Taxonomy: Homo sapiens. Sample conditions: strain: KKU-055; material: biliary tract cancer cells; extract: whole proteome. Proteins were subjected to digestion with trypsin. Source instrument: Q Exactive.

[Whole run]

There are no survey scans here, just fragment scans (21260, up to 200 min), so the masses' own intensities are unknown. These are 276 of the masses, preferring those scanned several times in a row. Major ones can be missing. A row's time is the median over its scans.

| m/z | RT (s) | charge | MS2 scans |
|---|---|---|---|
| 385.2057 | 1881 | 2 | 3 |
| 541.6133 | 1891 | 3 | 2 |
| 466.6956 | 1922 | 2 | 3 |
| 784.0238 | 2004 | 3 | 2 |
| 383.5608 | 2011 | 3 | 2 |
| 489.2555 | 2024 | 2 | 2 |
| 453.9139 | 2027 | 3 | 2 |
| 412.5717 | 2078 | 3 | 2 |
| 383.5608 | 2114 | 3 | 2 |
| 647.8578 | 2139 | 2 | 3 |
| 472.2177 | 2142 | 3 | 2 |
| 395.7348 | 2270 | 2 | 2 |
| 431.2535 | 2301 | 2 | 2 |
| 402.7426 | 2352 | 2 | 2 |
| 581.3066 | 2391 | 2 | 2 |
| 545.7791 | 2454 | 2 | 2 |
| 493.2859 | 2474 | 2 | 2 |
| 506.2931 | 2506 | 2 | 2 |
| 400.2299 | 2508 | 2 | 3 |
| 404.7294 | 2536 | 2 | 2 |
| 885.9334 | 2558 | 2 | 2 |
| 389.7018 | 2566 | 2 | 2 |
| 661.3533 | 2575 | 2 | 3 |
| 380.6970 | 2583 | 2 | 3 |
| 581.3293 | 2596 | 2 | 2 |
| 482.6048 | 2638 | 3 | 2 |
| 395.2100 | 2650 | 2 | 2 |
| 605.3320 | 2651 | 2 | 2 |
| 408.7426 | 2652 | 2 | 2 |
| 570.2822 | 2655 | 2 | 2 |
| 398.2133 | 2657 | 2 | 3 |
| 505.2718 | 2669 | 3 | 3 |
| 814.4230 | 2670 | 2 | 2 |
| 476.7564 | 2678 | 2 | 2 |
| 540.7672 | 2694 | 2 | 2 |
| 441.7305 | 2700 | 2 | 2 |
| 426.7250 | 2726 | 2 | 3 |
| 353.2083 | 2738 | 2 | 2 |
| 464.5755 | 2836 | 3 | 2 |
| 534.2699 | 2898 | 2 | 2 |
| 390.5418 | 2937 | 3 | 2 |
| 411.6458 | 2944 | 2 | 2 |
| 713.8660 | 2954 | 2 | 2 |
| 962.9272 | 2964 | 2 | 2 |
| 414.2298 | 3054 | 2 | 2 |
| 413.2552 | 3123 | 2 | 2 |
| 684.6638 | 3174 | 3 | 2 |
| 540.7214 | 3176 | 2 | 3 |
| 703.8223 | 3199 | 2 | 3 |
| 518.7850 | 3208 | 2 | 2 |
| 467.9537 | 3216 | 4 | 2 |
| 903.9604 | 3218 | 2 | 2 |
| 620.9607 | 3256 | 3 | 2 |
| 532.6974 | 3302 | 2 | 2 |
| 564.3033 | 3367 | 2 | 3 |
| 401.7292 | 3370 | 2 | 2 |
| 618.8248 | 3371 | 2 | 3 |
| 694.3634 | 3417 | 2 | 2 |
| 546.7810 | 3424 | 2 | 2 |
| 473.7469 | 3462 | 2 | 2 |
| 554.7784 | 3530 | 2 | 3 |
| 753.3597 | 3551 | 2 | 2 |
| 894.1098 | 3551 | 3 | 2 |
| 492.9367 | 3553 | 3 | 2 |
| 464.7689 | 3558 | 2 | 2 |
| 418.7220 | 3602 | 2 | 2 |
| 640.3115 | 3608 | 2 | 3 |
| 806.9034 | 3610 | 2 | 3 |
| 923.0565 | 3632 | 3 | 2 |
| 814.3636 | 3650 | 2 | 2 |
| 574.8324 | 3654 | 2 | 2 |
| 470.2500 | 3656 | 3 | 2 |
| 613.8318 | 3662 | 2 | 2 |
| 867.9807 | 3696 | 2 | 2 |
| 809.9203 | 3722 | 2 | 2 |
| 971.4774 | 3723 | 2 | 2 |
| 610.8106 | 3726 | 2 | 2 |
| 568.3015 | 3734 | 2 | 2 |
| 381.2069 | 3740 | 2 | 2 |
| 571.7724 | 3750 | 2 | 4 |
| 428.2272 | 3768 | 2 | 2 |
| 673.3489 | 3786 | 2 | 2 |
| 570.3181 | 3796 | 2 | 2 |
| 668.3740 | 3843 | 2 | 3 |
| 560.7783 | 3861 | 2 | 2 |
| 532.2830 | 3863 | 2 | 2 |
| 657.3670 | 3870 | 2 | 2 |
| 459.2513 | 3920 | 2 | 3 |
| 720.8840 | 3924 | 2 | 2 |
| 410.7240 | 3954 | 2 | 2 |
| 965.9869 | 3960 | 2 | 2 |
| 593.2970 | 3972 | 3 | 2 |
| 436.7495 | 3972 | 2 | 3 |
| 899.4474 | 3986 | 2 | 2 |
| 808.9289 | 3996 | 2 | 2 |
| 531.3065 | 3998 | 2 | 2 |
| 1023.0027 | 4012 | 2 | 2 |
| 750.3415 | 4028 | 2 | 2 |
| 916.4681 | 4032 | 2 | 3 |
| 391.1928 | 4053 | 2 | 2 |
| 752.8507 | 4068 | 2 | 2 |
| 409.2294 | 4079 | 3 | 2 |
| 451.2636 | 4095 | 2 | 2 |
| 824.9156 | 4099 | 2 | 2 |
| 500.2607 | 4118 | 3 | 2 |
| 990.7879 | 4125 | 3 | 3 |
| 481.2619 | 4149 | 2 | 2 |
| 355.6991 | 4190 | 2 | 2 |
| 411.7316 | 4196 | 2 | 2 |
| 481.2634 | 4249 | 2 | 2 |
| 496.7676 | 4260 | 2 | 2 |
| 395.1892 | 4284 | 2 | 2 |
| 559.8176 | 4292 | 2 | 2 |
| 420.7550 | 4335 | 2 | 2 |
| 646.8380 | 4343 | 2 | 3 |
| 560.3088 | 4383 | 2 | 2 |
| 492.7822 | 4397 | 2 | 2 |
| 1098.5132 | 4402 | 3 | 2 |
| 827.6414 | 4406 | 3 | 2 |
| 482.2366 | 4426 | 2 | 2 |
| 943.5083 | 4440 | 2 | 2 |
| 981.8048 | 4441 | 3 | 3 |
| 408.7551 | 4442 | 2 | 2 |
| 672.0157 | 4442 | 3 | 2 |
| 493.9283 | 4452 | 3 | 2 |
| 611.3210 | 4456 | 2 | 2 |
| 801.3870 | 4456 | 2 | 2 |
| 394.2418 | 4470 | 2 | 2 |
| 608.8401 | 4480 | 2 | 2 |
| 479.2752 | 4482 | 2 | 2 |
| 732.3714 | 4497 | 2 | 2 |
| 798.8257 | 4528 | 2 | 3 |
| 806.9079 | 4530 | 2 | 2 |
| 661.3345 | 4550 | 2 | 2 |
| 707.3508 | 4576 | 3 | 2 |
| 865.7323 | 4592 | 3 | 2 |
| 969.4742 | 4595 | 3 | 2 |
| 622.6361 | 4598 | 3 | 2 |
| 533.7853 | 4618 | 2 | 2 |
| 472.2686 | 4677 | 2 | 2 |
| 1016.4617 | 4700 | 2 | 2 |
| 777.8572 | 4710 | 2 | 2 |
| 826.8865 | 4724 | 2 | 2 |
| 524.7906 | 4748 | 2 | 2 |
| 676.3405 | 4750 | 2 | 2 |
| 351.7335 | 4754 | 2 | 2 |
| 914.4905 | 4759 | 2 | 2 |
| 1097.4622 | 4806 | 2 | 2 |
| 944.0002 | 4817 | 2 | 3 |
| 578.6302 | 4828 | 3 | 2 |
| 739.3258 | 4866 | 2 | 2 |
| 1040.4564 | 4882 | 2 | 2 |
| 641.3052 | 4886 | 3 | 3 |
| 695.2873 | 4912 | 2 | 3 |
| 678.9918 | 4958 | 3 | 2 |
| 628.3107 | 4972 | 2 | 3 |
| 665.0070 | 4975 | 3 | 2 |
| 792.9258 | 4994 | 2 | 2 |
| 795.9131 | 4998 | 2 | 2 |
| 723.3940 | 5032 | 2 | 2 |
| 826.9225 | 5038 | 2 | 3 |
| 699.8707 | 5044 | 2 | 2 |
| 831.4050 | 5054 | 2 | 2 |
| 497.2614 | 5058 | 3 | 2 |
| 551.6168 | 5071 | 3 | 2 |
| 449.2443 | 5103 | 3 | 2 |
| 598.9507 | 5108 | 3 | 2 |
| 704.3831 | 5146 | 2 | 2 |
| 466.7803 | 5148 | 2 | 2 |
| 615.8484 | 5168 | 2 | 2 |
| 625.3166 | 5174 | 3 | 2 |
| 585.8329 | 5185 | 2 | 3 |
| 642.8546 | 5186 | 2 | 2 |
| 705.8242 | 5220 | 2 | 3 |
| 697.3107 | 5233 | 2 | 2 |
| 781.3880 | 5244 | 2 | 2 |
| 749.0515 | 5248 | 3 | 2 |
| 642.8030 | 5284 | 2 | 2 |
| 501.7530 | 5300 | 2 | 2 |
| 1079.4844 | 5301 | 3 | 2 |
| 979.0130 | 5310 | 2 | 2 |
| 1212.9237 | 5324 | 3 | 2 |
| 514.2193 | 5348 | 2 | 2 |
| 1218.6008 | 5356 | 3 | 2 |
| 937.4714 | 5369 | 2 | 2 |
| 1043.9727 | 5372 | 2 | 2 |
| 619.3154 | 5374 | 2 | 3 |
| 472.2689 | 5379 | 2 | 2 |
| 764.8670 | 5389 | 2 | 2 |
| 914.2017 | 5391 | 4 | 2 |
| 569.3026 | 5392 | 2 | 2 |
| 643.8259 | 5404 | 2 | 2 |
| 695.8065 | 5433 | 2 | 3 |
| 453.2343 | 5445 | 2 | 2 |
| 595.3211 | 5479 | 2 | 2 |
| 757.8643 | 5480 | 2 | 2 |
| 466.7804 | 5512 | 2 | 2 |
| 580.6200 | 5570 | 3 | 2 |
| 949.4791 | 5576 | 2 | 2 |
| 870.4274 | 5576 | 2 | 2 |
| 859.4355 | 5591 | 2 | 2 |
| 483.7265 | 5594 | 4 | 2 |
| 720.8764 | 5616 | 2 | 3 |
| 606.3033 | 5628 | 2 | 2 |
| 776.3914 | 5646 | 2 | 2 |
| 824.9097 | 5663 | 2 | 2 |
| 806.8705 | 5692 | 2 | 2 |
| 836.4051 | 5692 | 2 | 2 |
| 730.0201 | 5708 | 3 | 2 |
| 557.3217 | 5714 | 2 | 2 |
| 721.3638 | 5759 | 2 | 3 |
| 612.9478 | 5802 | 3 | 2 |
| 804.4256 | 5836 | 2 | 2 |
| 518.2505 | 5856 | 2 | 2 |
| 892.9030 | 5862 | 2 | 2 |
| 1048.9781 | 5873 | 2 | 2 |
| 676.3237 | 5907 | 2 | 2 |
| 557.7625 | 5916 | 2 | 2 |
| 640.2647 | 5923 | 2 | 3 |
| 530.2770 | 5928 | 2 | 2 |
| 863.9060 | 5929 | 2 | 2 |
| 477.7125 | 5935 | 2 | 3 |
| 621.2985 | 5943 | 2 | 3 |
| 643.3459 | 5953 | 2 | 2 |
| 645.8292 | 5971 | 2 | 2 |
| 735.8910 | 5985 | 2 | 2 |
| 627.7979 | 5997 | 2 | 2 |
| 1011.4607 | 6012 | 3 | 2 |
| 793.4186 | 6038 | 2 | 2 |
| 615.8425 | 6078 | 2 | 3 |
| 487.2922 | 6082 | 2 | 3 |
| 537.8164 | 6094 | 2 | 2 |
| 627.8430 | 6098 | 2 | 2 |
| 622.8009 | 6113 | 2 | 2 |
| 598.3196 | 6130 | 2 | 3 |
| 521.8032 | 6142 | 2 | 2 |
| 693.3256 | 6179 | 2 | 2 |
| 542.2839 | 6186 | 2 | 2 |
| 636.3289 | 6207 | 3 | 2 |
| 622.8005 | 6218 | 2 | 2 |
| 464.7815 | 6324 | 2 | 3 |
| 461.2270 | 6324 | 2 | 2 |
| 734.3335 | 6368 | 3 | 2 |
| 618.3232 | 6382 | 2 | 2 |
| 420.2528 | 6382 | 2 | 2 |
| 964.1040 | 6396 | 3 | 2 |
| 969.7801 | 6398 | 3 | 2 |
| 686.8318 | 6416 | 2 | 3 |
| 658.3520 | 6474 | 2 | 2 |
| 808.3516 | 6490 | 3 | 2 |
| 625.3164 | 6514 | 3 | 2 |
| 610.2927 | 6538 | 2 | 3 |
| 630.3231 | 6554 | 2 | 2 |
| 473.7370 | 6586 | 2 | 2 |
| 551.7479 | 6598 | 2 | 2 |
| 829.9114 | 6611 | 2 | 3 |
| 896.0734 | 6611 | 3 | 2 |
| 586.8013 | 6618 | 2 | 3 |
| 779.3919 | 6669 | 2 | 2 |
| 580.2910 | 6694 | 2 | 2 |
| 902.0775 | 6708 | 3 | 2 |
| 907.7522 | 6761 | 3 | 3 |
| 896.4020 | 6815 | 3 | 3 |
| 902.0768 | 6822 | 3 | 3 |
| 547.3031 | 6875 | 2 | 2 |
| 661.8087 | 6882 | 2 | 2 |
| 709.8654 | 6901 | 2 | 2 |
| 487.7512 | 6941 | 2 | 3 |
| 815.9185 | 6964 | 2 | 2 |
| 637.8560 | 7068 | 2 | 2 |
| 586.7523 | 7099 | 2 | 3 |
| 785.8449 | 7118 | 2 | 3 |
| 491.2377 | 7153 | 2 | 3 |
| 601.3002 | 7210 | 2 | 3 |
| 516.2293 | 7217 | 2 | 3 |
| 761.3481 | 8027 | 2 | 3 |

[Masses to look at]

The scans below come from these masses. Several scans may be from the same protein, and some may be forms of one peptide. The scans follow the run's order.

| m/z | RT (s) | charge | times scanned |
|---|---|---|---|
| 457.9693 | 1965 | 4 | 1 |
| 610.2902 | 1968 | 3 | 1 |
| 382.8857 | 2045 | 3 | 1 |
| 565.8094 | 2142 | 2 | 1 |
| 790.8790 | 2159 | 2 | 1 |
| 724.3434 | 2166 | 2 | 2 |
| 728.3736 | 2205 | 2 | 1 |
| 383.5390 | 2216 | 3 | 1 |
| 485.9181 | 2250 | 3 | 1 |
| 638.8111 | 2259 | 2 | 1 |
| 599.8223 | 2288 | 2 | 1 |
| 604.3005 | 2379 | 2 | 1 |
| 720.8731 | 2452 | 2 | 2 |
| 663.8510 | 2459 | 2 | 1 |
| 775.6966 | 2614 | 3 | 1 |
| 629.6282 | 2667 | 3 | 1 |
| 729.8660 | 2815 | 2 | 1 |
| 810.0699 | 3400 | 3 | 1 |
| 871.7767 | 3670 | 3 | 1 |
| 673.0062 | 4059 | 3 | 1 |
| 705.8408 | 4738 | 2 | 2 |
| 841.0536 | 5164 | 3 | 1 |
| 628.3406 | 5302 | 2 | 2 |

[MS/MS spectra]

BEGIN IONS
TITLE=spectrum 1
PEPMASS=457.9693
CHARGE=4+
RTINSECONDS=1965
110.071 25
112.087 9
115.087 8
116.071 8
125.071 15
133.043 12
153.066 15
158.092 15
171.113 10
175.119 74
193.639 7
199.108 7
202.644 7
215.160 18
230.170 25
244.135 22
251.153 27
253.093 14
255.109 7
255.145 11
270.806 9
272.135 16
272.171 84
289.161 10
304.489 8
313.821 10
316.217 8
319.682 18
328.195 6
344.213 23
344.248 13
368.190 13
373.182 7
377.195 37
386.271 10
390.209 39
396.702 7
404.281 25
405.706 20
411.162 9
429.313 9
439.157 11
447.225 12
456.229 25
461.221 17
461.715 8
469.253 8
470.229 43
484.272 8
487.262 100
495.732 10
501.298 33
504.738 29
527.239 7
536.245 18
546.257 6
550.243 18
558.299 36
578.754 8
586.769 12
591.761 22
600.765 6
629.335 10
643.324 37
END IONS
Proposed peptide: (+229.16)-RN(+0.98)HDGEC(+57.02)TAAPTNR - secure, 99%
Marked peaks: y1 = 175.12, y2 = 289.16, y3 = 390.21, y4 = 487.26, y4²⁺ = 244.14, y5 = 558.30, y6 = 629.34, b1 = 386.27, b1²⁺ = 193.64, b2 = 501.30, b2²⁺ = 251.15, b3²⁺ = 319.68, b4²⁺ = 377.20, b5²⁺ = 405.71, b5³⁺ = 270.81, b6²⁺ = 470.23, b6³⁺ = 313.82, b7²⁺ = 550.24, b8²⁺ = 600.77, y1-NH3 = 158.09, y2-NH3 = 272.14, y3-NH3 = 373.18, y4-H2O = 469.25, b2-NH3 = 484.27, b4-H2O²⁺ = 368.19, b5-H2O²⁺ = 396.70, b6-H2O²⁺ = 461.22, b6-NH3²⁺ = 461.72, b8-H2O²⁺ = 591.76, internal-PT-CO = 171.11, internal-PT = 199.11, internal-N(+0.98)H = 253.09, internal-HDGE = 439.16, H immonium = 110.07, R-NH3 immonium = 112.09, C(cam) immonium = 133.04, intact tag = 230.17

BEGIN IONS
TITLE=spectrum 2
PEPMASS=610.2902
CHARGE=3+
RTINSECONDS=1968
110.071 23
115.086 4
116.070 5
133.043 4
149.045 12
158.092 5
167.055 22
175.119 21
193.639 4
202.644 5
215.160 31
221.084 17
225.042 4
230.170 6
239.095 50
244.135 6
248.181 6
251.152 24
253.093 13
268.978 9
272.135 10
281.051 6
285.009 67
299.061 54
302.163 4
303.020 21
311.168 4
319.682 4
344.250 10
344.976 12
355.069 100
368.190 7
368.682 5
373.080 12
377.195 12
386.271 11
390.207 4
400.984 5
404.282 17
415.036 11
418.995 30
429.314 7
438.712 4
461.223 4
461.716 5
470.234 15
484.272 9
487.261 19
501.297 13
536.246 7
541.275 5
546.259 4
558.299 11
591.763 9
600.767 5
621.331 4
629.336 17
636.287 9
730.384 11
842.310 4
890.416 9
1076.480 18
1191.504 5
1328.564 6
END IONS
The same neutral mass as scan 1, at another charge and at about the same time. Shared peaks include scan 1's b4²⁺, b8²⁺, y1, y3, y4, y4²⁺, y5 and y6.
Proposed peptide: (+229.16)-RN(+0.98)HDGEC(+57.02)TAAPTNR - secure, 99%
Marked peaks: y1 = 175.12, y3 = 390.21, y4 = 487.26, y4²⁺ = 244.14, y5 = 558.30, y6 = 629.34, y7 = 730.38, y8 = 890.42, y10 = 1076.48, y11 = 1191.50, y12 = 1328.56, b1 = 386.27, b1²⁺ = 193.64, b2 = 501.30, b2²⁺ = 251.15, b3²⁺ = 319.68, b4²⁺ = 377.20, b8²⁺ = 600.77, b9²⁺ = 636.29, y1-NH3 = 158.09, y2-NH3 = 272.14, y5-NH3 = 541.28, b2-NH3 = 484.27, b3-NH3 = 621.33, b3-NH3²⁺ = 311.17, b4-H2O²⁺ = 368.19, b4-NH3²⁺ = 368.68, b6-H2O²⁺ = 461.22, b6-NH3²⁺ = 461.72, b8-H2O²⁺ = 591.76, H immonium = 110.07, C(cam) immonium = 133.04, intact tag = 230.17

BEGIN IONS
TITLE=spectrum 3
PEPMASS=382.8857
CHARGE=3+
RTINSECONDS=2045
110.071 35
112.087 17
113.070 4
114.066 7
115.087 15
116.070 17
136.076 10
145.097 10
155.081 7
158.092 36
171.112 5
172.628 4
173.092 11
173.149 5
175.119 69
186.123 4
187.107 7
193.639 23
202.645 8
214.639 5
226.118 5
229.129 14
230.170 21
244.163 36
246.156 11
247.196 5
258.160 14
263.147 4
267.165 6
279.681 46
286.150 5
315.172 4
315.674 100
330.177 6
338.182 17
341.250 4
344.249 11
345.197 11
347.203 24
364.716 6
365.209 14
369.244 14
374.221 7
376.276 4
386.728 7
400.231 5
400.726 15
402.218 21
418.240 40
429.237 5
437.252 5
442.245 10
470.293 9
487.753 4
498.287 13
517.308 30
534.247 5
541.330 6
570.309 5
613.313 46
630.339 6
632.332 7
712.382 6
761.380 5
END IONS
Proposed peptide: (+229.16)-REDVATAR - secure, 99%
Marked peaks: y1 = 175.12, y2 = 246.16, y3 = 347.20, y4 = 418.24, y5 = 517.31, y6 = 632.33, y7 = 761.38, b1²⁺ = 193.64, b2²⁺ = 258.16, b3 = 630.34, b3²⁺ = 315.67, b4²⁺ = 365.21, b5²⁺ = 400.73, y1-NH3 = 158.09, y2-NH3 = 229.13, y3-NH3 = 330.18, y4-H2O = 400.23, b2-NH3 = 498.29, b3-NH3 = 613.31, b4-NH3 = 712.38, b6-H2O²⁺ = 442.25, internal-AT-CO = 145.10, internal-AT-H2O = 155.08, internal-VA = 171.11, internal-AT = 173.09, R-NH3 immonium = 112.09, intact tag = 230.17

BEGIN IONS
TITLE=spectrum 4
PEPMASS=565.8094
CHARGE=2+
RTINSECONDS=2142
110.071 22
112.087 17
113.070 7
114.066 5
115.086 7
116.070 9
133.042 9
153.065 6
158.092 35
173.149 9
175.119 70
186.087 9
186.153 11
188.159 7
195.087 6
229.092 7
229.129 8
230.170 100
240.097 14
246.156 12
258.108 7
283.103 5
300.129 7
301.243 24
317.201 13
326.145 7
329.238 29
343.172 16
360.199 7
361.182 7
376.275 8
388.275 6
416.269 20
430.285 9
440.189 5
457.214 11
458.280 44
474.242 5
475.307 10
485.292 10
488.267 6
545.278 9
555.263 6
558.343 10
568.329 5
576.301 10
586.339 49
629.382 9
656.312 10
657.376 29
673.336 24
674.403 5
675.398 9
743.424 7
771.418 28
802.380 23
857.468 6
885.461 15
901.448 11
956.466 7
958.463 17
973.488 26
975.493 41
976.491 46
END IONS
Proposed peptide: (+229.16)-VEQANNAR - secure, 99%
Marked peaks: y1 = 175.12, y2 = 246.16, y3 = 360.20, y4 = 474.24, y5 = 545.28, y6 = 673.34, y7 = 802.38, b1 = 329.24, b2 = 458.28, b3 = 586.34, b4 = 657.38, b5 = 771.42, b6 = 885.46, y1-NH3 = 158.09, y2-NH3 = 229.13, y3-NH3 = 343.17, y4-NH3 = 457.21, y6-NH3 = 656.31, b3-H2O = 568.33, a1 = 301.24, a2 = 430.29, a3 = 558.34, a4 = 629.38, a5 = 743.42, a6 = 857.47, internal-AN = 186.09, internal-NN = 229.09, internal-EQ-H2O = 240.10, internal-EQ = 258.11, internal-ANN = 300.13, R-NH3 immonium = 112.09, intact tag = 230.17

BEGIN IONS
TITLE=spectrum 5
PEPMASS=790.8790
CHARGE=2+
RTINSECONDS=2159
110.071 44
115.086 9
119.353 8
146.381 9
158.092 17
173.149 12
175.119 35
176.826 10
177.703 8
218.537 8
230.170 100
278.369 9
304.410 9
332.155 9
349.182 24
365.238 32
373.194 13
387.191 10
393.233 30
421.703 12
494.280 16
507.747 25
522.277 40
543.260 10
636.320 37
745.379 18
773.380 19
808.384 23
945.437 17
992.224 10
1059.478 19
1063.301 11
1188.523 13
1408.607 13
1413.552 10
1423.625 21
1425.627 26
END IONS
Proposed peptide: (+229.16)-YENHSATAESSR - secure, 99%
Marked peaks: y1 = 175.12, y3 = 349.18, y8 = 808.38, y9 = 945.44, y10 = 1059.48, y11 = 1188.52, b1 = 393.23, b2 = 522.28, b3 = 636.32, b4 = 773.38, y1-NH3 = 158.09, y3-NH3 = 332.16, b7-H2O²⁺ = 507.75, b8-H2O²⁺ = 543.26, a1 = 365.24, a2 = 494.28, a4 = 745.38, H immonium = 110.07, intact tag = 230.17

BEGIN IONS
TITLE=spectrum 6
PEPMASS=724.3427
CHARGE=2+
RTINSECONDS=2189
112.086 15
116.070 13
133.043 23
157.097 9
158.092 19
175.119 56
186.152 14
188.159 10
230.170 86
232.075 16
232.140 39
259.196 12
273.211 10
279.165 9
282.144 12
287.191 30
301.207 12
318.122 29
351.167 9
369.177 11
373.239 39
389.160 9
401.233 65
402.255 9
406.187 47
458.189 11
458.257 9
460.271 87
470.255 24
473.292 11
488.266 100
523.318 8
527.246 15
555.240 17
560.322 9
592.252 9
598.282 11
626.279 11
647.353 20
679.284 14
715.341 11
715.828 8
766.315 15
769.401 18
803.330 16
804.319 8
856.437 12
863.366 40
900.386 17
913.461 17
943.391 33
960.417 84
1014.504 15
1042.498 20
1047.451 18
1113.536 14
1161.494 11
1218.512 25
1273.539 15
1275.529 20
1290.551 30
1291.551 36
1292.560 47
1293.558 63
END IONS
Proposed peptide: (+229.16)-GNSPPSSGEAC(+57.02)R - secure, 99%
Marked peaks: y1 = 175.12, y3 = 406.19, y5 = 592.25, y6 = 679.28, y7 = 766.32, y8 = 863.37, y9 = 960.42, y10 = 1047.45, y11 = 1161.49, b1 = 287.19, b2 = 401.23, b3 = 488.27, b6 = 769.40, b7 = 856.44, b8 = 913.46, b9 = 1042.50, b10 = 1113.54, y1-NH3 = 158.09, y2-NH3 = 318.12, y3-NH3 = 389.16, y9-NH3 = 943.39, b3-H2O = 470.26, a1 = 259.20, a2 = 373.24, a3 = 460.27, a9 = 1014.50, parent-H2O²⁺ = 715.34, parent-NH3²⁺ = 715.83, internal-AC(+57.02) = 232.08, internal-SPP = 282.14, internal-SPPS = 369.18, internal-PSSGE = 458.19, internal-PPSSGE = 555.24, R-NH3 immonium = 112.09, C(cam) immonium = 133.04, intact tag = 230.17

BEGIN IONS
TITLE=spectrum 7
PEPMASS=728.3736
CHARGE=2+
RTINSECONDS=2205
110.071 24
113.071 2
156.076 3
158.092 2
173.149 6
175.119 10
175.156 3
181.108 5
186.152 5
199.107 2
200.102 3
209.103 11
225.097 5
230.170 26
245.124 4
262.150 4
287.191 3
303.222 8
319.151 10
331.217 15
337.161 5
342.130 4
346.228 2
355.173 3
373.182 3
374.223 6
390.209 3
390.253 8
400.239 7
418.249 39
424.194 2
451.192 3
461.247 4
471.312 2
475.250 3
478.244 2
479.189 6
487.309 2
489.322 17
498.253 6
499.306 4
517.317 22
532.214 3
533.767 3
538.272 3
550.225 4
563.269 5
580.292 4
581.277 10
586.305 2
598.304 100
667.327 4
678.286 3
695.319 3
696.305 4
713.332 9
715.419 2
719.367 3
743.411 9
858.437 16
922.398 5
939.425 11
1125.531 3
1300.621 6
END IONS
Proposed peptide: (+229.16)-TSVPEN(+0.98)HAQSR - secure, 99%
Marked peaks: y1 = 175.12, y2 = 262.15, y3 = 390.21, y4 = 461.25, y5 = 598.30, y6 = 713.33, y8 = 939.43, y10 = 1125.53, y10²⁺ = 563.27, b1 = 331.22, b2 = 418.25, b3 = 517.32, b5 = 743.41, b6 = 858.44, b7²⁺ = 498.25, b8²⁺ = 533.77, y1-NH3 = 158.09, y2-NH3 = 245.12, y3-NH3 = 373.18, y5-H2O = 580.29, y5-NH3 = 581.28, y6-H2O = 695.32, y6-NH3 = 696.31, y8-NH3 = 922.40, b2-H2O = 400.24, b3-H2O = 499.31, a1 = 303.22, a2 = 390.25, a3 = 489.32, a5 = 715.42, parent-H2O²⁺ = 719.37, internal-HA-CO = 181.11, internal-AQ = 200.10, internal-HA = 209.10, internal-HAQ = 337.16, internal-PEN(+0.98) = 342.13, internal-HAQS = 424.19, internal-PEN(+0.98)H = 479.19, internal-PEN(+0.98)HA = 550.23, internal-PEN(+0.98)HAQ = 678.29, H immonium = 110.07, intact tag = 230.17

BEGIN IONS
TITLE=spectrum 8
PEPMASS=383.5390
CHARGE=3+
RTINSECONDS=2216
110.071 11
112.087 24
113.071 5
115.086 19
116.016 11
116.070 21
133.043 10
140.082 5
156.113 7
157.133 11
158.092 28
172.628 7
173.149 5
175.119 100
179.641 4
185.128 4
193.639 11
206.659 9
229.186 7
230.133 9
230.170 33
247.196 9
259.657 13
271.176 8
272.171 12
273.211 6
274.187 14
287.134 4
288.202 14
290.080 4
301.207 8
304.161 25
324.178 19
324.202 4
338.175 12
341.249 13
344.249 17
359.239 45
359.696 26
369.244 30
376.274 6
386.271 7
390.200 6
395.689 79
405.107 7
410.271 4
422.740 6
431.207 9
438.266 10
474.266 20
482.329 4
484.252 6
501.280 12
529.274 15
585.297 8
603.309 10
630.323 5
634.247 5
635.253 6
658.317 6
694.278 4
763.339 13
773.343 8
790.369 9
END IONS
Proposed peptide: (+229.16)-RC(+57.02)EDALR - secure, 99%
Marked peaks: y1 = 175.12, y2 = 288.20, y3 = 359.24, y4 = 474.27, y5 = 603.31, y6 = 763.34, b1 = 386.27, b1²⁺ = 193.64, b3²⁺ = 338.18, b4 = 790.37, b4²⁺ = 395.69, b5²⁺ = 431.21, y1-NH3 = 158.09, y2-NH3 = 271.18, y5-H2O = 585.30, b2-NH3 = 529.27, b3-NH3 = 658.32, b4-NH3 = 773.34, internal-AL-CO = 157.13, internal-AL = 185.13, internal-C(+57.02)E = 290.08, internal-C(+57.02)ED = 405.11, R-NH3 immonium = 112.09, C(cam) immonium = 133.04, intact tag = 230.17

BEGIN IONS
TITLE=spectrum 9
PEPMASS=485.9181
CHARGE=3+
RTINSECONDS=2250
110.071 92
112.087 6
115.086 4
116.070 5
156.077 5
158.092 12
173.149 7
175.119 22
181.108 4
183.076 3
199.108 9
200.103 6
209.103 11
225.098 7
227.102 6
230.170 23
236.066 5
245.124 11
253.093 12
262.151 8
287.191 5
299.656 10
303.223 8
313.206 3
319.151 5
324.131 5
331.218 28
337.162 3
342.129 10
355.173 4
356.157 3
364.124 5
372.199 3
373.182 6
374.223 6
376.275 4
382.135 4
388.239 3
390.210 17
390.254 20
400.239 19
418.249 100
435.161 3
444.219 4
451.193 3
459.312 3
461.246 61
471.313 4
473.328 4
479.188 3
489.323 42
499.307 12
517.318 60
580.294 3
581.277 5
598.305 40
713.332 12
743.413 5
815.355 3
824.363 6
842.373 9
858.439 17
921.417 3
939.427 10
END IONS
Same neutral mass as scan 7, at another charge. Recurring here: scan 7's b6, y1, y2, y3, y4, y5, y6 and y8.
Proposed peptide: (+229.16)-TSVPEN(+0.98)HAQSR - secure, 99%
Marked peaks: y1 = 175.12, y2 = 262.15, y3 = 390.21, y4 = 461.25, y5 = 598.31, y5²⁺ = 299.66, y6 = 713.33, y7 = 842.37, y8 = 939.43, b1 = 331.22, b2 = 418.25, b3 = 517.32, b5 = 743.41, b6 = 858.44, y1-NH3 = 158.09, y2-NH3 = 245.12, y3-H2O = 372.20, y3-NH3 = 373.18, y4-NH3 = 444.22, y5-H2O = 580.29, y5-NH3 = 581.28, y7-H2O = 824.36, y8-H2O = 921.42, b2-H2O = 400.24, b3-H2O = 499.31, a1 = 303.22, a2 = 390.25, a3 = 489.32, internal-HA-CO = 181.11, internal-PE-CO = 199.11, internal-AQ = 200.10, internal-HA = 209.10, internal-N(+0.98)H-CO = 225.10, internal-PE = 227.10, internal-N(+0.98)H = 253.09, internal-N(+0.98)HA = 324.13, internal-HAQ = 337.16, internal-PEN(+0.98) = 342.13, internal-EN(+0.98)H-H2O = 364.12, internal-EN(+0.98)H = 382.14, internal-PEN(+0.98)H = 479.19, H immonium = 110.07, R-NH3 immonium = 112.09, intact tag = 230.17

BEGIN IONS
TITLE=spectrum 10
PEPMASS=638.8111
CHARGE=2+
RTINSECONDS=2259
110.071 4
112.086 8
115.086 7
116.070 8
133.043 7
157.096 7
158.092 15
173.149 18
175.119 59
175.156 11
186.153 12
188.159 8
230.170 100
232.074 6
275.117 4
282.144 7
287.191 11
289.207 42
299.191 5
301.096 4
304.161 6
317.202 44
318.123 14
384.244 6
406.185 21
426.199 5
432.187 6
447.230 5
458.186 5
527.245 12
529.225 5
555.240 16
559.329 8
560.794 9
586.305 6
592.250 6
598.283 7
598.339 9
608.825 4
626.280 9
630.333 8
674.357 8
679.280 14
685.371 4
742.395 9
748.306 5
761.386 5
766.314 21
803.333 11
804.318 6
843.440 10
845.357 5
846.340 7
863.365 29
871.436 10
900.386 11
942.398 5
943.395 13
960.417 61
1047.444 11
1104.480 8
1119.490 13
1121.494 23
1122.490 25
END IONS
Compared with scan 6, the neutral mass is about 171.06 Da lighter. The peaks in common include that scan's y1, y3, y5, y6, y7, y8 and y9. Moved by the same mass: that scan's b3 to 317.20 (b1 here), b6 to 598.34 (b4 here), b7 to 685.37 (b5 here), b8 to 742.40 (b6 here), b9 to 871.44 (b7 here).
Proposed peptide: (+229.16)-SPPSSGEAC(+57.02)R - secure, 99%
Marked peaks: y1 = 175.12, y3 = 406.19, y5 = 592.25, y6 = 679.28, y7 = 766.31, y8 = 863.37, y8²⁺ = 432.19, y9 = 960.42, b1 = 317.20, b4 = 598.34, b5 = 685.37, b6 = 742.40, b7 = 871.44, y1-NH3 = 158.09, y2-NH3 = 318.12, y7-H2O = 748.31, y8-H2O = 845.36, y8-NH3 = 846.34, y9-NH3 = 943.40, a1 = 289.21, a7 = 843.44, internal-AC(+57.02) = 232.07, internal-PPS = 282.14, internal-PPSSG = 426.20, internal-PSSGE = 458.19, internal-PSSGEA = 529.23, internal-PPSSGE = 555.24, R-NH3 immonium = 112.09, C(cam) immonium = 133.04, intact tag = 230.17

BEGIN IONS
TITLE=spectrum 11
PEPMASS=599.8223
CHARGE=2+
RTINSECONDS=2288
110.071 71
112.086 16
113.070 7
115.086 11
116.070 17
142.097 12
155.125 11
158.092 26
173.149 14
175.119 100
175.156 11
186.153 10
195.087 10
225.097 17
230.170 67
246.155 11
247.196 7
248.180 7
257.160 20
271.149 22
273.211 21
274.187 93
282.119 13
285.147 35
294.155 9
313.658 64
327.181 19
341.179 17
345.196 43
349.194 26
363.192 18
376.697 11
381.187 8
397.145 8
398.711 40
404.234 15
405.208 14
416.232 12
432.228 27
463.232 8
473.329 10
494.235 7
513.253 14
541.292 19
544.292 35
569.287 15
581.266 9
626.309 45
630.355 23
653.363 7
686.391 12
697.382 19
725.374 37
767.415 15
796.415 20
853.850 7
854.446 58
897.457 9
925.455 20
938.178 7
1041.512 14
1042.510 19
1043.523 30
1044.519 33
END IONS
Proposed peptide: no peptide assigned

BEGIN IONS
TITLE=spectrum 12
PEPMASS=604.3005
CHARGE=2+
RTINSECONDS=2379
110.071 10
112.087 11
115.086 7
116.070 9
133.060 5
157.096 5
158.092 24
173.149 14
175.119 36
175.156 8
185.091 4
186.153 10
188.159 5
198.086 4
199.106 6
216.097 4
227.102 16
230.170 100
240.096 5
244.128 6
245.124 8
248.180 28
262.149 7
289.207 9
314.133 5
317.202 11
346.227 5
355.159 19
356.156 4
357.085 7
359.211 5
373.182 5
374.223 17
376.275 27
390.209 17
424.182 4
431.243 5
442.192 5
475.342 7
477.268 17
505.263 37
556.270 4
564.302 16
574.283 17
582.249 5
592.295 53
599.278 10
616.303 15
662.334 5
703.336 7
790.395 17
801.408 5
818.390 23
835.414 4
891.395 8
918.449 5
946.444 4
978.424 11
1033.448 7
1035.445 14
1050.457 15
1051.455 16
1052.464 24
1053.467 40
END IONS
Proposed peptide: (+229.16)-SGMSPEQSR - secure, 99%
Marked peaks: y1 = 175.12, y2 = 262.15, y3 = 390.21, y5 = 616.30, y6 = 703.34, y8 = 891.40, b1 = 317.20, b2 = 374.22, b3 = 505.26, b4 = 592.30, b6 = 818.39, b7 = 946.44, y1-NH3 = 158.09, y2-NH3 = 245.12, y3-NH3 = 373.18, y5-NH3 = 599.28, b4-H2O = 574.28, a1 = 289.21, a2 = 346.23, a3 = 477.27, a4 = 564.30, a6 = 790.40, a7 = 918.45, internal-SPE = 314.13, internal-PEQ = 355.16, internal-SPEQ = 442.19, R-NH3 immonium = 112.09, intact tag = 230.17

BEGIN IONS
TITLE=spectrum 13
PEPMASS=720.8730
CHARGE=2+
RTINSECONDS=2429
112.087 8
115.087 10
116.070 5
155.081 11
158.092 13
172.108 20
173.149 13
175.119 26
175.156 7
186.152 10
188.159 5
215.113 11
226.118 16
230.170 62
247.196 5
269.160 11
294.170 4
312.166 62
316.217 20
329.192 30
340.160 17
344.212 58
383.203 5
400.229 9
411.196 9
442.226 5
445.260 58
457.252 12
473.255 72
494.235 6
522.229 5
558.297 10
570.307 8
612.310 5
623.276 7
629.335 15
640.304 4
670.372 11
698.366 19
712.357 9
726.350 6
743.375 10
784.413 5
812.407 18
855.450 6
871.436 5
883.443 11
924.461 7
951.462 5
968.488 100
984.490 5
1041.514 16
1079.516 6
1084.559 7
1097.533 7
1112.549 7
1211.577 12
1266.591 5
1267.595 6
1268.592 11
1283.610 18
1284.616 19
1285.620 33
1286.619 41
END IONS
Proposed peptide: (+229.16)-NEPQNATGAPGR - secure, 99%
Marked peaks: y1 = 175.12, y3 = 329.19, y4 = 400.23, y5 = 457.25, y6 = 558.30, y7 = 629.34, y8 = 743.38, y9 = 871.44, y10 = 968.49, y11 = 1097.53, b1 = 344.21, b2 = 473.26, b3 = 570.31, b4 = 698.37, b5 = 812.41, b6 = 883.44, b7 = 984.49, b8 = 1041.51, b9 = 1112.55, y1-NH3 = 158.09, y2-NH3 = 215.11, y3-NH3 = 312.17, y4-NH3 = 383.20, y7-NH3 = 612.31, y8-NH3 = 726.35, y10-NH3 = 951.46, y11-H2O = 1079.52, a1 = 316.22, a2 = 445.26, a4 = 670.37, a5 = 784.41, a6 = 855.45, a9 = 1084.56, parent-NH3²⁺ = 712.36, internal-PG = 155.08, internal-PQ = 226.12, internal-PQN = 340.16, internal-PQNA = 411.20, R-NH3 immonium = 112.09, intact tag = 230.17

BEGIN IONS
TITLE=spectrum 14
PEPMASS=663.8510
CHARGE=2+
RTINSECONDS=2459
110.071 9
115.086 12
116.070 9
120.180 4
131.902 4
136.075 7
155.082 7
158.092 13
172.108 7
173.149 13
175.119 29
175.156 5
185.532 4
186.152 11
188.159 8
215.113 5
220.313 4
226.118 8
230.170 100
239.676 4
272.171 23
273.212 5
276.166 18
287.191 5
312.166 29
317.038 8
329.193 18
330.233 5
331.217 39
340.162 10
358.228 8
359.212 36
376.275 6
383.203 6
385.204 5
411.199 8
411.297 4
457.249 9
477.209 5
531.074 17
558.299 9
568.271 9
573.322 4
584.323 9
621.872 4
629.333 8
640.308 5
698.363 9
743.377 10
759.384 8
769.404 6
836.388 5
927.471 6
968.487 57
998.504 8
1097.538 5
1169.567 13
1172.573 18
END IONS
Relative to scan 13, this peptide measures about 114.04 Da lighter. Shared peaks include that scan's y1, y3, y5, y6, y7, y8 and y10. Shifted by that mass: scan 13's b2 to 359.21 (b1 here), b4 to 584.32 (b3 here), b5 to 698.36 (b4 here), b6 to 769.40 (b5 here), b8 to 927.47 (b7 here).
Proposed peptide: (+229.16)-EPQNATGAPGR - secure, 99%
Marked peaks: y1 = 175.12, y3 = 329.19, y5 = 457.25, y6 = 558.30, y7 = 629.33, y8 = 743.38, y10 = 968.49, b1 = 359.21, b3 = 584.32, b4 = 698.36, b5 = 769.40, b7 = 927.47, b8 = 998.50, y1-NH3 = 158.09, y2-NH3 = 215.11, y3-NH3 = 312.17, y4-NH3 = 383.20, a1 = 331.22, internal-PG = 155.08, internal-PQ = 226.12, internal-PQN = 340.16, internal-PQNA = 411.20, intact tag = 230.17

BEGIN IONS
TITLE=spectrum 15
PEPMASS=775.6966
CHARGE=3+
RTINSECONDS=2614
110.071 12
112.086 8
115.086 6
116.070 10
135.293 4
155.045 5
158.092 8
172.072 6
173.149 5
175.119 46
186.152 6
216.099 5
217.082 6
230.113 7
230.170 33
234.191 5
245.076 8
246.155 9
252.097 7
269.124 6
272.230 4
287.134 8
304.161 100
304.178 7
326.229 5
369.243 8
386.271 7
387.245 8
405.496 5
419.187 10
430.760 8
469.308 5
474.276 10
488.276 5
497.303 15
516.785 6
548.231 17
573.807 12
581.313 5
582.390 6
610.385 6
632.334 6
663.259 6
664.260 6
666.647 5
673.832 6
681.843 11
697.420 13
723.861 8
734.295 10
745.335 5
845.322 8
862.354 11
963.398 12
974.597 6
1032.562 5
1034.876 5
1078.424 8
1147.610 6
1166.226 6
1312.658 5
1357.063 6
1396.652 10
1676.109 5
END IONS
Proposed peptide: (+229.16)-RQLSSSSGNTDTQADEDER - secure, 99%
Marked peaks: y1 = 175.12, y2 = 304.16, y3 = 419.19, y4 = 548.23, y5 = 663.26, y6 = 734.30, y7 = 862.35, y8 = 963.40, y9 = 1078.42, b1 = 386.27, b7²⁺ = 488.28, b8 = 1032.56, b8²⁺ = 516.79, b9²⁺ = 573.81, b11²⁺ = 681.84, y1-NH3 = 158.09, y2-NH3 = 287.13, y7-NH3 = 845.32, b2-NH3 = 497.30, b3-NH3 = 610.39, b4-NH3 = 697.42, b12-NH3²⁺ = 723.86, internal-GN = 172.07, internal-NT = 216.10, internal-TD = 217.08, internal-TQ = 230.11, internal-DE = 245.08, R-NH3 immonium = 112.09, intact tag = 230.17

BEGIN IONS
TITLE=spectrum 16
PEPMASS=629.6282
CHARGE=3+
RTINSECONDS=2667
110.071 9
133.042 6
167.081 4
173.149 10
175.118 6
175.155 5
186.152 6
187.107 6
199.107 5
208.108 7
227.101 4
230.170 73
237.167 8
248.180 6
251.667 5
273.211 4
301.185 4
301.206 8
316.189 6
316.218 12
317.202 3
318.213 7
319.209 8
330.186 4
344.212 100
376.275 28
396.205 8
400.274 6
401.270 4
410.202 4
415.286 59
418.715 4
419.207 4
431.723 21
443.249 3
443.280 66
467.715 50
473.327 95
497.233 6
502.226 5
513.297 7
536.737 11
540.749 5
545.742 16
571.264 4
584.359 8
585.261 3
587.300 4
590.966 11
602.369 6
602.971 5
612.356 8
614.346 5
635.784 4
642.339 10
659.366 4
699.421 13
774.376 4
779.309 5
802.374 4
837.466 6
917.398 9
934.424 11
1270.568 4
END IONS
Proposed peptide: (+229.16)-GRSEC(+57.02)DS(+79.97)SPEPK(+229.16) - favoured, 75%; else (+229.16)-GRSEC(+57.02)DSS(+79.97)PEPK(+229.16) - outside chance, 20%
These differ only in where the modification sits.
Marked peaks (top candidate): y1 = 376.28, y2 = 473.33, y2²⁺ = 237.17, y3 = 602.37, y4 = 699.42, b4 = 659.37, b4²⁺ = 330.19, b5²⁺ = 410.20, b6 = 934.42, b6²⁺ = 467.72, y3-H2O = 584.36, b3-NH3 = 513.30, b4-NH3 = 642.34, b5-NH3 = 802.37, b6-NH3 = 917.40, b7-H3PO4²⁺ = 502.23, b8-H3PO4²⁺ = 545.74, C(cam) immonium = 133.04, intact tag = 230.17

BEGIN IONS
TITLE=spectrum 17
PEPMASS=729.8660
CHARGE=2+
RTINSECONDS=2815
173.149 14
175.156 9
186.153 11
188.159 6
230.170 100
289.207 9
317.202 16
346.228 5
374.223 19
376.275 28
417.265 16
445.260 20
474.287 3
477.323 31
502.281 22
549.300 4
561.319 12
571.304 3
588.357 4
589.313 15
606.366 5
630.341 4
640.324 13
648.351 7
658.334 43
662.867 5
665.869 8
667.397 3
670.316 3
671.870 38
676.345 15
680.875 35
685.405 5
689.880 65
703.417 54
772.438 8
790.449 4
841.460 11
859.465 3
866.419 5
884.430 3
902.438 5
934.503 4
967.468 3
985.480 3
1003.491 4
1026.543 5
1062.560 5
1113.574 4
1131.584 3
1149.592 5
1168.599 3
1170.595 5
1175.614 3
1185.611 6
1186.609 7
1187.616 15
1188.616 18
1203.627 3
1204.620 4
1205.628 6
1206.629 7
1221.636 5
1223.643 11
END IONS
Proposed peptide: (+229.16)-SGAGSS(+79.97)PETK(+229.16) - probable, 95%
Marked peaks: y1 = 376.28, y2 = 477.32, y3 = 606.37, y4 = 703.42, b1 = 317.20, b2 = 374.22, b3 = 445.26, b4 = 502.28, b5 = 589.31, y3-H2O = 588.36, y4-H2O = 685.41, y5-H3PO4 = 772.44, y6-H3PO4 = 859.47, b5-H2O = 571.30, b6-H3PO4 = 658.33, b8-H3PO4 = 884.43, b9-H3PO4 = 985.48, a1 = 289.21, a2 = 346.23, a3 = 417.27, a4 = 474.29, a5 = 561.32, parent-H3PO4²⁺ = 680.88, intact tag = 230.17

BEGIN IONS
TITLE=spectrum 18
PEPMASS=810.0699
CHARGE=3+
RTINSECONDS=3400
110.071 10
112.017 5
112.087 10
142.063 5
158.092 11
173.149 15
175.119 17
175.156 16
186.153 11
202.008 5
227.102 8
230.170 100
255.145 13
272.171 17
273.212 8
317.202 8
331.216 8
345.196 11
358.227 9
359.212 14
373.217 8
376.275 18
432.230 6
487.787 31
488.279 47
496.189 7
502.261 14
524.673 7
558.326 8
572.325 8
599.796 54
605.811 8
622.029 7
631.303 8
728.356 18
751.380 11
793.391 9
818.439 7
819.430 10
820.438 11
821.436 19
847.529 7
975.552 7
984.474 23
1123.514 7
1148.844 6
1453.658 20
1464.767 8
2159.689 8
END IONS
Proposed peptide: (+229.16)-Q(+0.98)GSK(+229.16)DPAEGDGAQPEETPR - probable, 95%
Marked peaks: y1 = 175.12, y2 = 272.17, y3 = 373.22, y4 = 502.26, y5 = 631.30, y6 = 728.36, y9 = 984.47, y14 = 1453.66, b1 = 359.21, b5 = 975.55, b5²⁺ = 488.28, b7²⁺ = 572.33, b11²⁺ = 751.38, y1-NH3 = 158.09, y2-NH3 = 255.15, a1 = 331.22, R-NH3 immonium = 112.09, intact tag = 230.17

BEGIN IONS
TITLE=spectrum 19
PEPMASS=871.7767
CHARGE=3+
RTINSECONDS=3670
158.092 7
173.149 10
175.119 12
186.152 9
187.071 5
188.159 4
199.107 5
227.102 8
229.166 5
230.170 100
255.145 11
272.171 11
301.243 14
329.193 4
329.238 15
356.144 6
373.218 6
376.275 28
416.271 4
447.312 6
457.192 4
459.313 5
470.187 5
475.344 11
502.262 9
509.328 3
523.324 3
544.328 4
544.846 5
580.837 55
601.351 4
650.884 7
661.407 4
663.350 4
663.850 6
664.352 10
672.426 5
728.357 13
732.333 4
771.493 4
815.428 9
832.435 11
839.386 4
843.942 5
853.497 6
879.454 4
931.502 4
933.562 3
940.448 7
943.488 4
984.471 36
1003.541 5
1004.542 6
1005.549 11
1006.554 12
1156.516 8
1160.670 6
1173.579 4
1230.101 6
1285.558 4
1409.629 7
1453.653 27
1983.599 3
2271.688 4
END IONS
Relative to scan 18, this peptide measures about 185.12 Da heavier. Shared peaks include that scan's y1, y2, y3, y4, y6, y9 and y14. Moved by the same mass, divided by the ion's charge: scan 18's b1 to 544.33 (b3 here), b5 to 1160.67 (b7 here), b5²⁺ to 580.84 (b7²⁺ here), b11²⁺ to 843.94 (b13²⁺ here).
Proposed peptide: (+229.16)-VSQGSK(+229.16)DPAEGDGAQPEETPR - secure, 99%
Marked peaks: y1 = 175.12, y2 = 272.17, y3 = 373.22, y4 = 502.26, y6 = 728.36, y9 = 984.47, y11 = 1156.52, y12 = 1285.56, y14 = 1453.65, b1 = 329.24, b2 = 416.27, b3 = 544.33, b4 = 601.35, b6²⁺ = 523.32, b7 = 1160.67, b7²⁺ = 580.84, b12²⁺ = 815.43, b13²⁺ = 843.94, b14²⁺ = 879.45, b15²⁺ = 943.49, y1-NH3 = 158.09, y2-NH3 = 255.15, y7-NH3 = 839.39, a1 = 301.24, internal-EG = 187.07, internal-TP = 199.11, internal-PE = 227.10, internal-PEE = 356.14, internal-PEET = 457.19, internal-PAEGD = 470.19, intact tag = 230.17

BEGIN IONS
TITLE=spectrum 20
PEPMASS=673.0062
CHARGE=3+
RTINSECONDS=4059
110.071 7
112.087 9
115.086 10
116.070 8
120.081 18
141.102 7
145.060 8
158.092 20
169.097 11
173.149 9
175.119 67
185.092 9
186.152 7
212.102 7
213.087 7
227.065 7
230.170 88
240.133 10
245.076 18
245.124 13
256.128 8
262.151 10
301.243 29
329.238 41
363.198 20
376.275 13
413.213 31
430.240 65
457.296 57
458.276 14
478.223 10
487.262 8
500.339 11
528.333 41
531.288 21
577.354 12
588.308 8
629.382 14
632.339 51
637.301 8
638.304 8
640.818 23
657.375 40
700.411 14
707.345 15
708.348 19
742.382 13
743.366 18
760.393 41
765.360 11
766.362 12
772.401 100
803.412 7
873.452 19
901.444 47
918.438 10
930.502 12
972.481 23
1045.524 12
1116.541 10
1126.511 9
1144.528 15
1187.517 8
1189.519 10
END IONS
Proposed peptide: (+229.16)-VQAEDEAN(+0.98)GLQTTPASR - secure, 99%
Marked peaks: y1 = 175.12, y2 = 262.15, y4 = 430.24, y5 = 531.29, y6 = 632.34, y7 = 760.39, y9 = 930.50, y10 = 1045.52, b1 = 329.24, b2 = 457.30, b3 = 528.33, b4 = 657.38, b5 = 772.40, b6 = 901.44, b7 = 972.48, b9 = 1144.53, y1-NH3 = 158.09, y2-NH3 = 245.12, y4-NH3 = 413.21, y7-H2O = 742.38, y7-NH3 = 743.37, b9-H2O = 1126.51, a1 = 301.24, a3 = 500.34, a4 = 629.38, a6 = 873.45, a9 = 1116.54, internal-PA-CO = 141.10, internal-PA = 169.10, internal-ED-H2O = 227.07, internal-ED = 245.08, internal-PAS = 256.13, R-NH3 immonium = 112.09, intact tag = 230.17

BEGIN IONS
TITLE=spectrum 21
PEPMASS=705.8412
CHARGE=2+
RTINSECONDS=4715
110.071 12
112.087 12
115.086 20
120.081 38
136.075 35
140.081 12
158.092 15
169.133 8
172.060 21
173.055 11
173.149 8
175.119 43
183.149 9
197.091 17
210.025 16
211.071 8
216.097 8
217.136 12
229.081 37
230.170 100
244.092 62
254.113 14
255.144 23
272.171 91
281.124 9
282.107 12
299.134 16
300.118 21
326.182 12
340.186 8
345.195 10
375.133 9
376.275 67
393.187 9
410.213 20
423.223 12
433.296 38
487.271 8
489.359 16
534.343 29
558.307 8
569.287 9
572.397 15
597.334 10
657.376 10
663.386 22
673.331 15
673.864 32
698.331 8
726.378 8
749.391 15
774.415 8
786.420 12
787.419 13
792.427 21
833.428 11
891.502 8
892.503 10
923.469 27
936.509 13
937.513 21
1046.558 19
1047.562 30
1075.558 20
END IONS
Proposed peptide: GDAMIMEETGK(+229.16) - secure, 99%
Marked peaks: y1 = 376.28, y2 = 433.30, y3 = 534.34, y4 = 663.39, y5 = 792.43, y6 = 923.47, b2 = 173.06, b3 = 244.09, b4 = 375.13, y5-H2O = 774.42, a3 = 216.10, intact tag = 230.17

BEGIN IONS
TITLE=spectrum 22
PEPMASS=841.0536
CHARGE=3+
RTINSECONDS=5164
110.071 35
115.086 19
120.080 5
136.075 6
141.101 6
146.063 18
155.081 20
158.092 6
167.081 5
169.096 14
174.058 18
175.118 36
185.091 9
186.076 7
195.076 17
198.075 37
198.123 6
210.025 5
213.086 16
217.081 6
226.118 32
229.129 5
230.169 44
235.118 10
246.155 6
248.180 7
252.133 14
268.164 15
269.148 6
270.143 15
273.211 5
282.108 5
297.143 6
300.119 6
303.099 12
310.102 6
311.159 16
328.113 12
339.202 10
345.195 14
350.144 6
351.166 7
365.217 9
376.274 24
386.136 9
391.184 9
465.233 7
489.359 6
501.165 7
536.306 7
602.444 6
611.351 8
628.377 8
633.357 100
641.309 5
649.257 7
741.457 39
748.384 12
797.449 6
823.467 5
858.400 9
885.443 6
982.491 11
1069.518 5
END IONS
Proposed peptide: (+42.01)-METDAPQPGLASPDSPHDPC(+57.02)K(+229.16) - secure, 99%
Marked peaks: y1 = 376.27, y2 = 536.31, y3 = 633.36, y4 = 748.38, y5 = 885.44, y6 = 982.49, y7 = 1069.52, y9²⁺ = 641.31, b1 = 174.06, b2 = 303.10, b3-H2O = 386.14, b4-H2O = 501.17, a1 = 146.06, internal-PGL = 268.16, internal-SPD-H2O = 282.11, internal-SPD = 300.12, internal-PGLA = 339.20, internal-PHD = 350.14, internal-PDSPHD = 649.26, H immonium = 110.07, intact tag = 230.17

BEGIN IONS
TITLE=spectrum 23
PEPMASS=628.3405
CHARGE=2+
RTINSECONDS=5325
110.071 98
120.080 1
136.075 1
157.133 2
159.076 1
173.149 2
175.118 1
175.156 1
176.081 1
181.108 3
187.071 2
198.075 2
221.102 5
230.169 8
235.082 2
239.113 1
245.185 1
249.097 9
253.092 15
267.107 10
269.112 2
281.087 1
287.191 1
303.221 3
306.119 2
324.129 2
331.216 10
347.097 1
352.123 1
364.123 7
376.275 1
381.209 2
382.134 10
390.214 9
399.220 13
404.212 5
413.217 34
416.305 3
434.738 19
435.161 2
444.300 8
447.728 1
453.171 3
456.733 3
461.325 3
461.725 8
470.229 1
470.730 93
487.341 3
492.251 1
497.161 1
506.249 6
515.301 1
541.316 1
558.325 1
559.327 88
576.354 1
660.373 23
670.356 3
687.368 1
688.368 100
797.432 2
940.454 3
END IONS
Proposed peptide: (+229.16)-TIDEHDAII - secure, 99%
Marked peaks: y2 = 245.19, b1 = 331.22, b2 = 444.30, b3 = 559.33, b4 = 688.37, b5²⁺ = 413.22, b6 = 940.45, b6²⁺ = 470.73, b7²⁺ = 506.25, b3-H2O = 541.32, b4-H2O = 670.36, b5-H2O²⁺ = 404.21, b6-H2O²⁺ = 461.73, a1 = 303.22, a2 = 416.31, a4 = 660.37, internal-DA-CO = 159.08, internal-DA = 187.07, internal-EH-CO = 239.11, internal-EH-H2O = 249.10, internal-HD = 253.09, internal-EH = 267.11, internal-HDA = 324.13, internal-DEH-H2O = 364.12, internal-DEH = 382.13, internal-EHDA = 453.17, internal-DEHD = 497.16, H immonium = 110.07, intact tag = 230.17

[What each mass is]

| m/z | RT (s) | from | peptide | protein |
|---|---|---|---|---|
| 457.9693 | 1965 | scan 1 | (+229.16)-RN(+0.98)HDGEC(+57.02)TAAPTNR | NUP160 |
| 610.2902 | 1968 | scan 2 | (+229.16)-RN(+0.98)HDGEC(+57.02)TAAPTNR | NUP160 |
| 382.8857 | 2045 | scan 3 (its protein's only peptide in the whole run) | (+229.16)-REDVATAR | MEX3A (rests on one peptide) |
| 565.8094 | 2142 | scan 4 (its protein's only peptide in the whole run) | (+229.16)-VEQANNAR | MYO6 (rests on one peptide) |
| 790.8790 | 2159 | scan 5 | (+229.16)-YENHSATAESSR | PTPRK |
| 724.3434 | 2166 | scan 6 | (+229.16)-GNSPPSSGEAC(+57.02)R | NAA10 |
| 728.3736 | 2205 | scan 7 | (+229.16)-TSVPEN(+0.98)HAQSR | SRRM2 |
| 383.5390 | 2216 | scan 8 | (+229.16)-RC(+57.02)EDALR | DOCK7 |
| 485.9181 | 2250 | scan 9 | (+229.16)-TSVPEN(+0.98)HAQSR | SRRM2 |
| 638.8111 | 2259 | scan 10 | (+229.16)-SPPSSGEAC(+57.02)R | NAA10 |
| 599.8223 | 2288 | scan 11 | unknown | - |
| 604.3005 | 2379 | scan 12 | (+229.16)-SGMSPEQSR | SRRM2 |
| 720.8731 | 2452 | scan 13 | (+229.16)-NEPQNATGAPGR | RAB5C |
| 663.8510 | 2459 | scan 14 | (+229.16)-EPQNATGAPGR | RAB5C |
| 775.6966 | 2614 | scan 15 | (+229.16)-RQLSSSSGNTDTQADEDER | CLIP1 |
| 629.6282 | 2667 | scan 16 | (+229.16)-GRSEC(+57.02)DS(+79.97)SPEPK(+229.16) (site uncertain) | SRRM2 |
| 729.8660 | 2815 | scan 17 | (+229.16)-SGAGSS(+79.97)PETK(+229.16) | SRRM2 |
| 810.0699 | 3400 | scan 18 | (+229.16)-Q(+0.98)GSK(+229.16)DPAEGDGAQPEETPR | GANAB |
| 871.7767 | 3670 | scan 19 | (+229.16)-VSQGSK(+229.16)DPAEGDGAQPEETPR | GANAB |
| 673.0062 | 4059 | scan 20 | (+229.16)-VQAEDEAN(+0.98)GLQTTPASR | CLIP1 |
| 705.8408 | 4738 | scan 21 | GDAMIMEETGK(+229.16) | PA2G4 |
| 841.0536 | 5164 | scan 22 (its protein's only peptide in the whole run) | (+42.01)-METDAPQPGLASPDSPHDPC(+57.02)K(+229.16) | MSI1 (rests on one peptide) |
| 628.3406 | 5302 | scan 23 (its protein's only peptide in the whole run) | (+229.16)-TIDEHDAII | TMEM123 (rests on one peptide) |

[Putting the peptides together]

- Scans 6 and 10: 2 peptides of N-alpha-acetyltransferase 10 (NAA10, P41227). These scans cover residues 184-195 of its 235 residues.
- Scans 7, 9, 12, 16 and 17: 4 peptides of Serine/arginine repetitive matrix protein 2 (SRRM2, Q9UQ35). These scans cover residues 1129-1137, 1214-1223, 1476-1487 and 2170-2180 of its 2752 residues.
- Scans 13 and 14: 2 peptides of Ras-related protein Rab-5C (RAB5C, P51148). These scans cover residues 185-196 of its 216 residues.
- Scans 15 and 20: 2 peptides of CAP-Gly domain-containing linker protein 1 (CLIP1, P30622). These scans cover residues 128-144 and 1299-1317 of its 1438 residues.
- Scans 18 and 19: 2 peptides of Neutral alpha-glucosidase AB (GANAB, Q14697). These scans cover residues 186-206 of its 944 residues.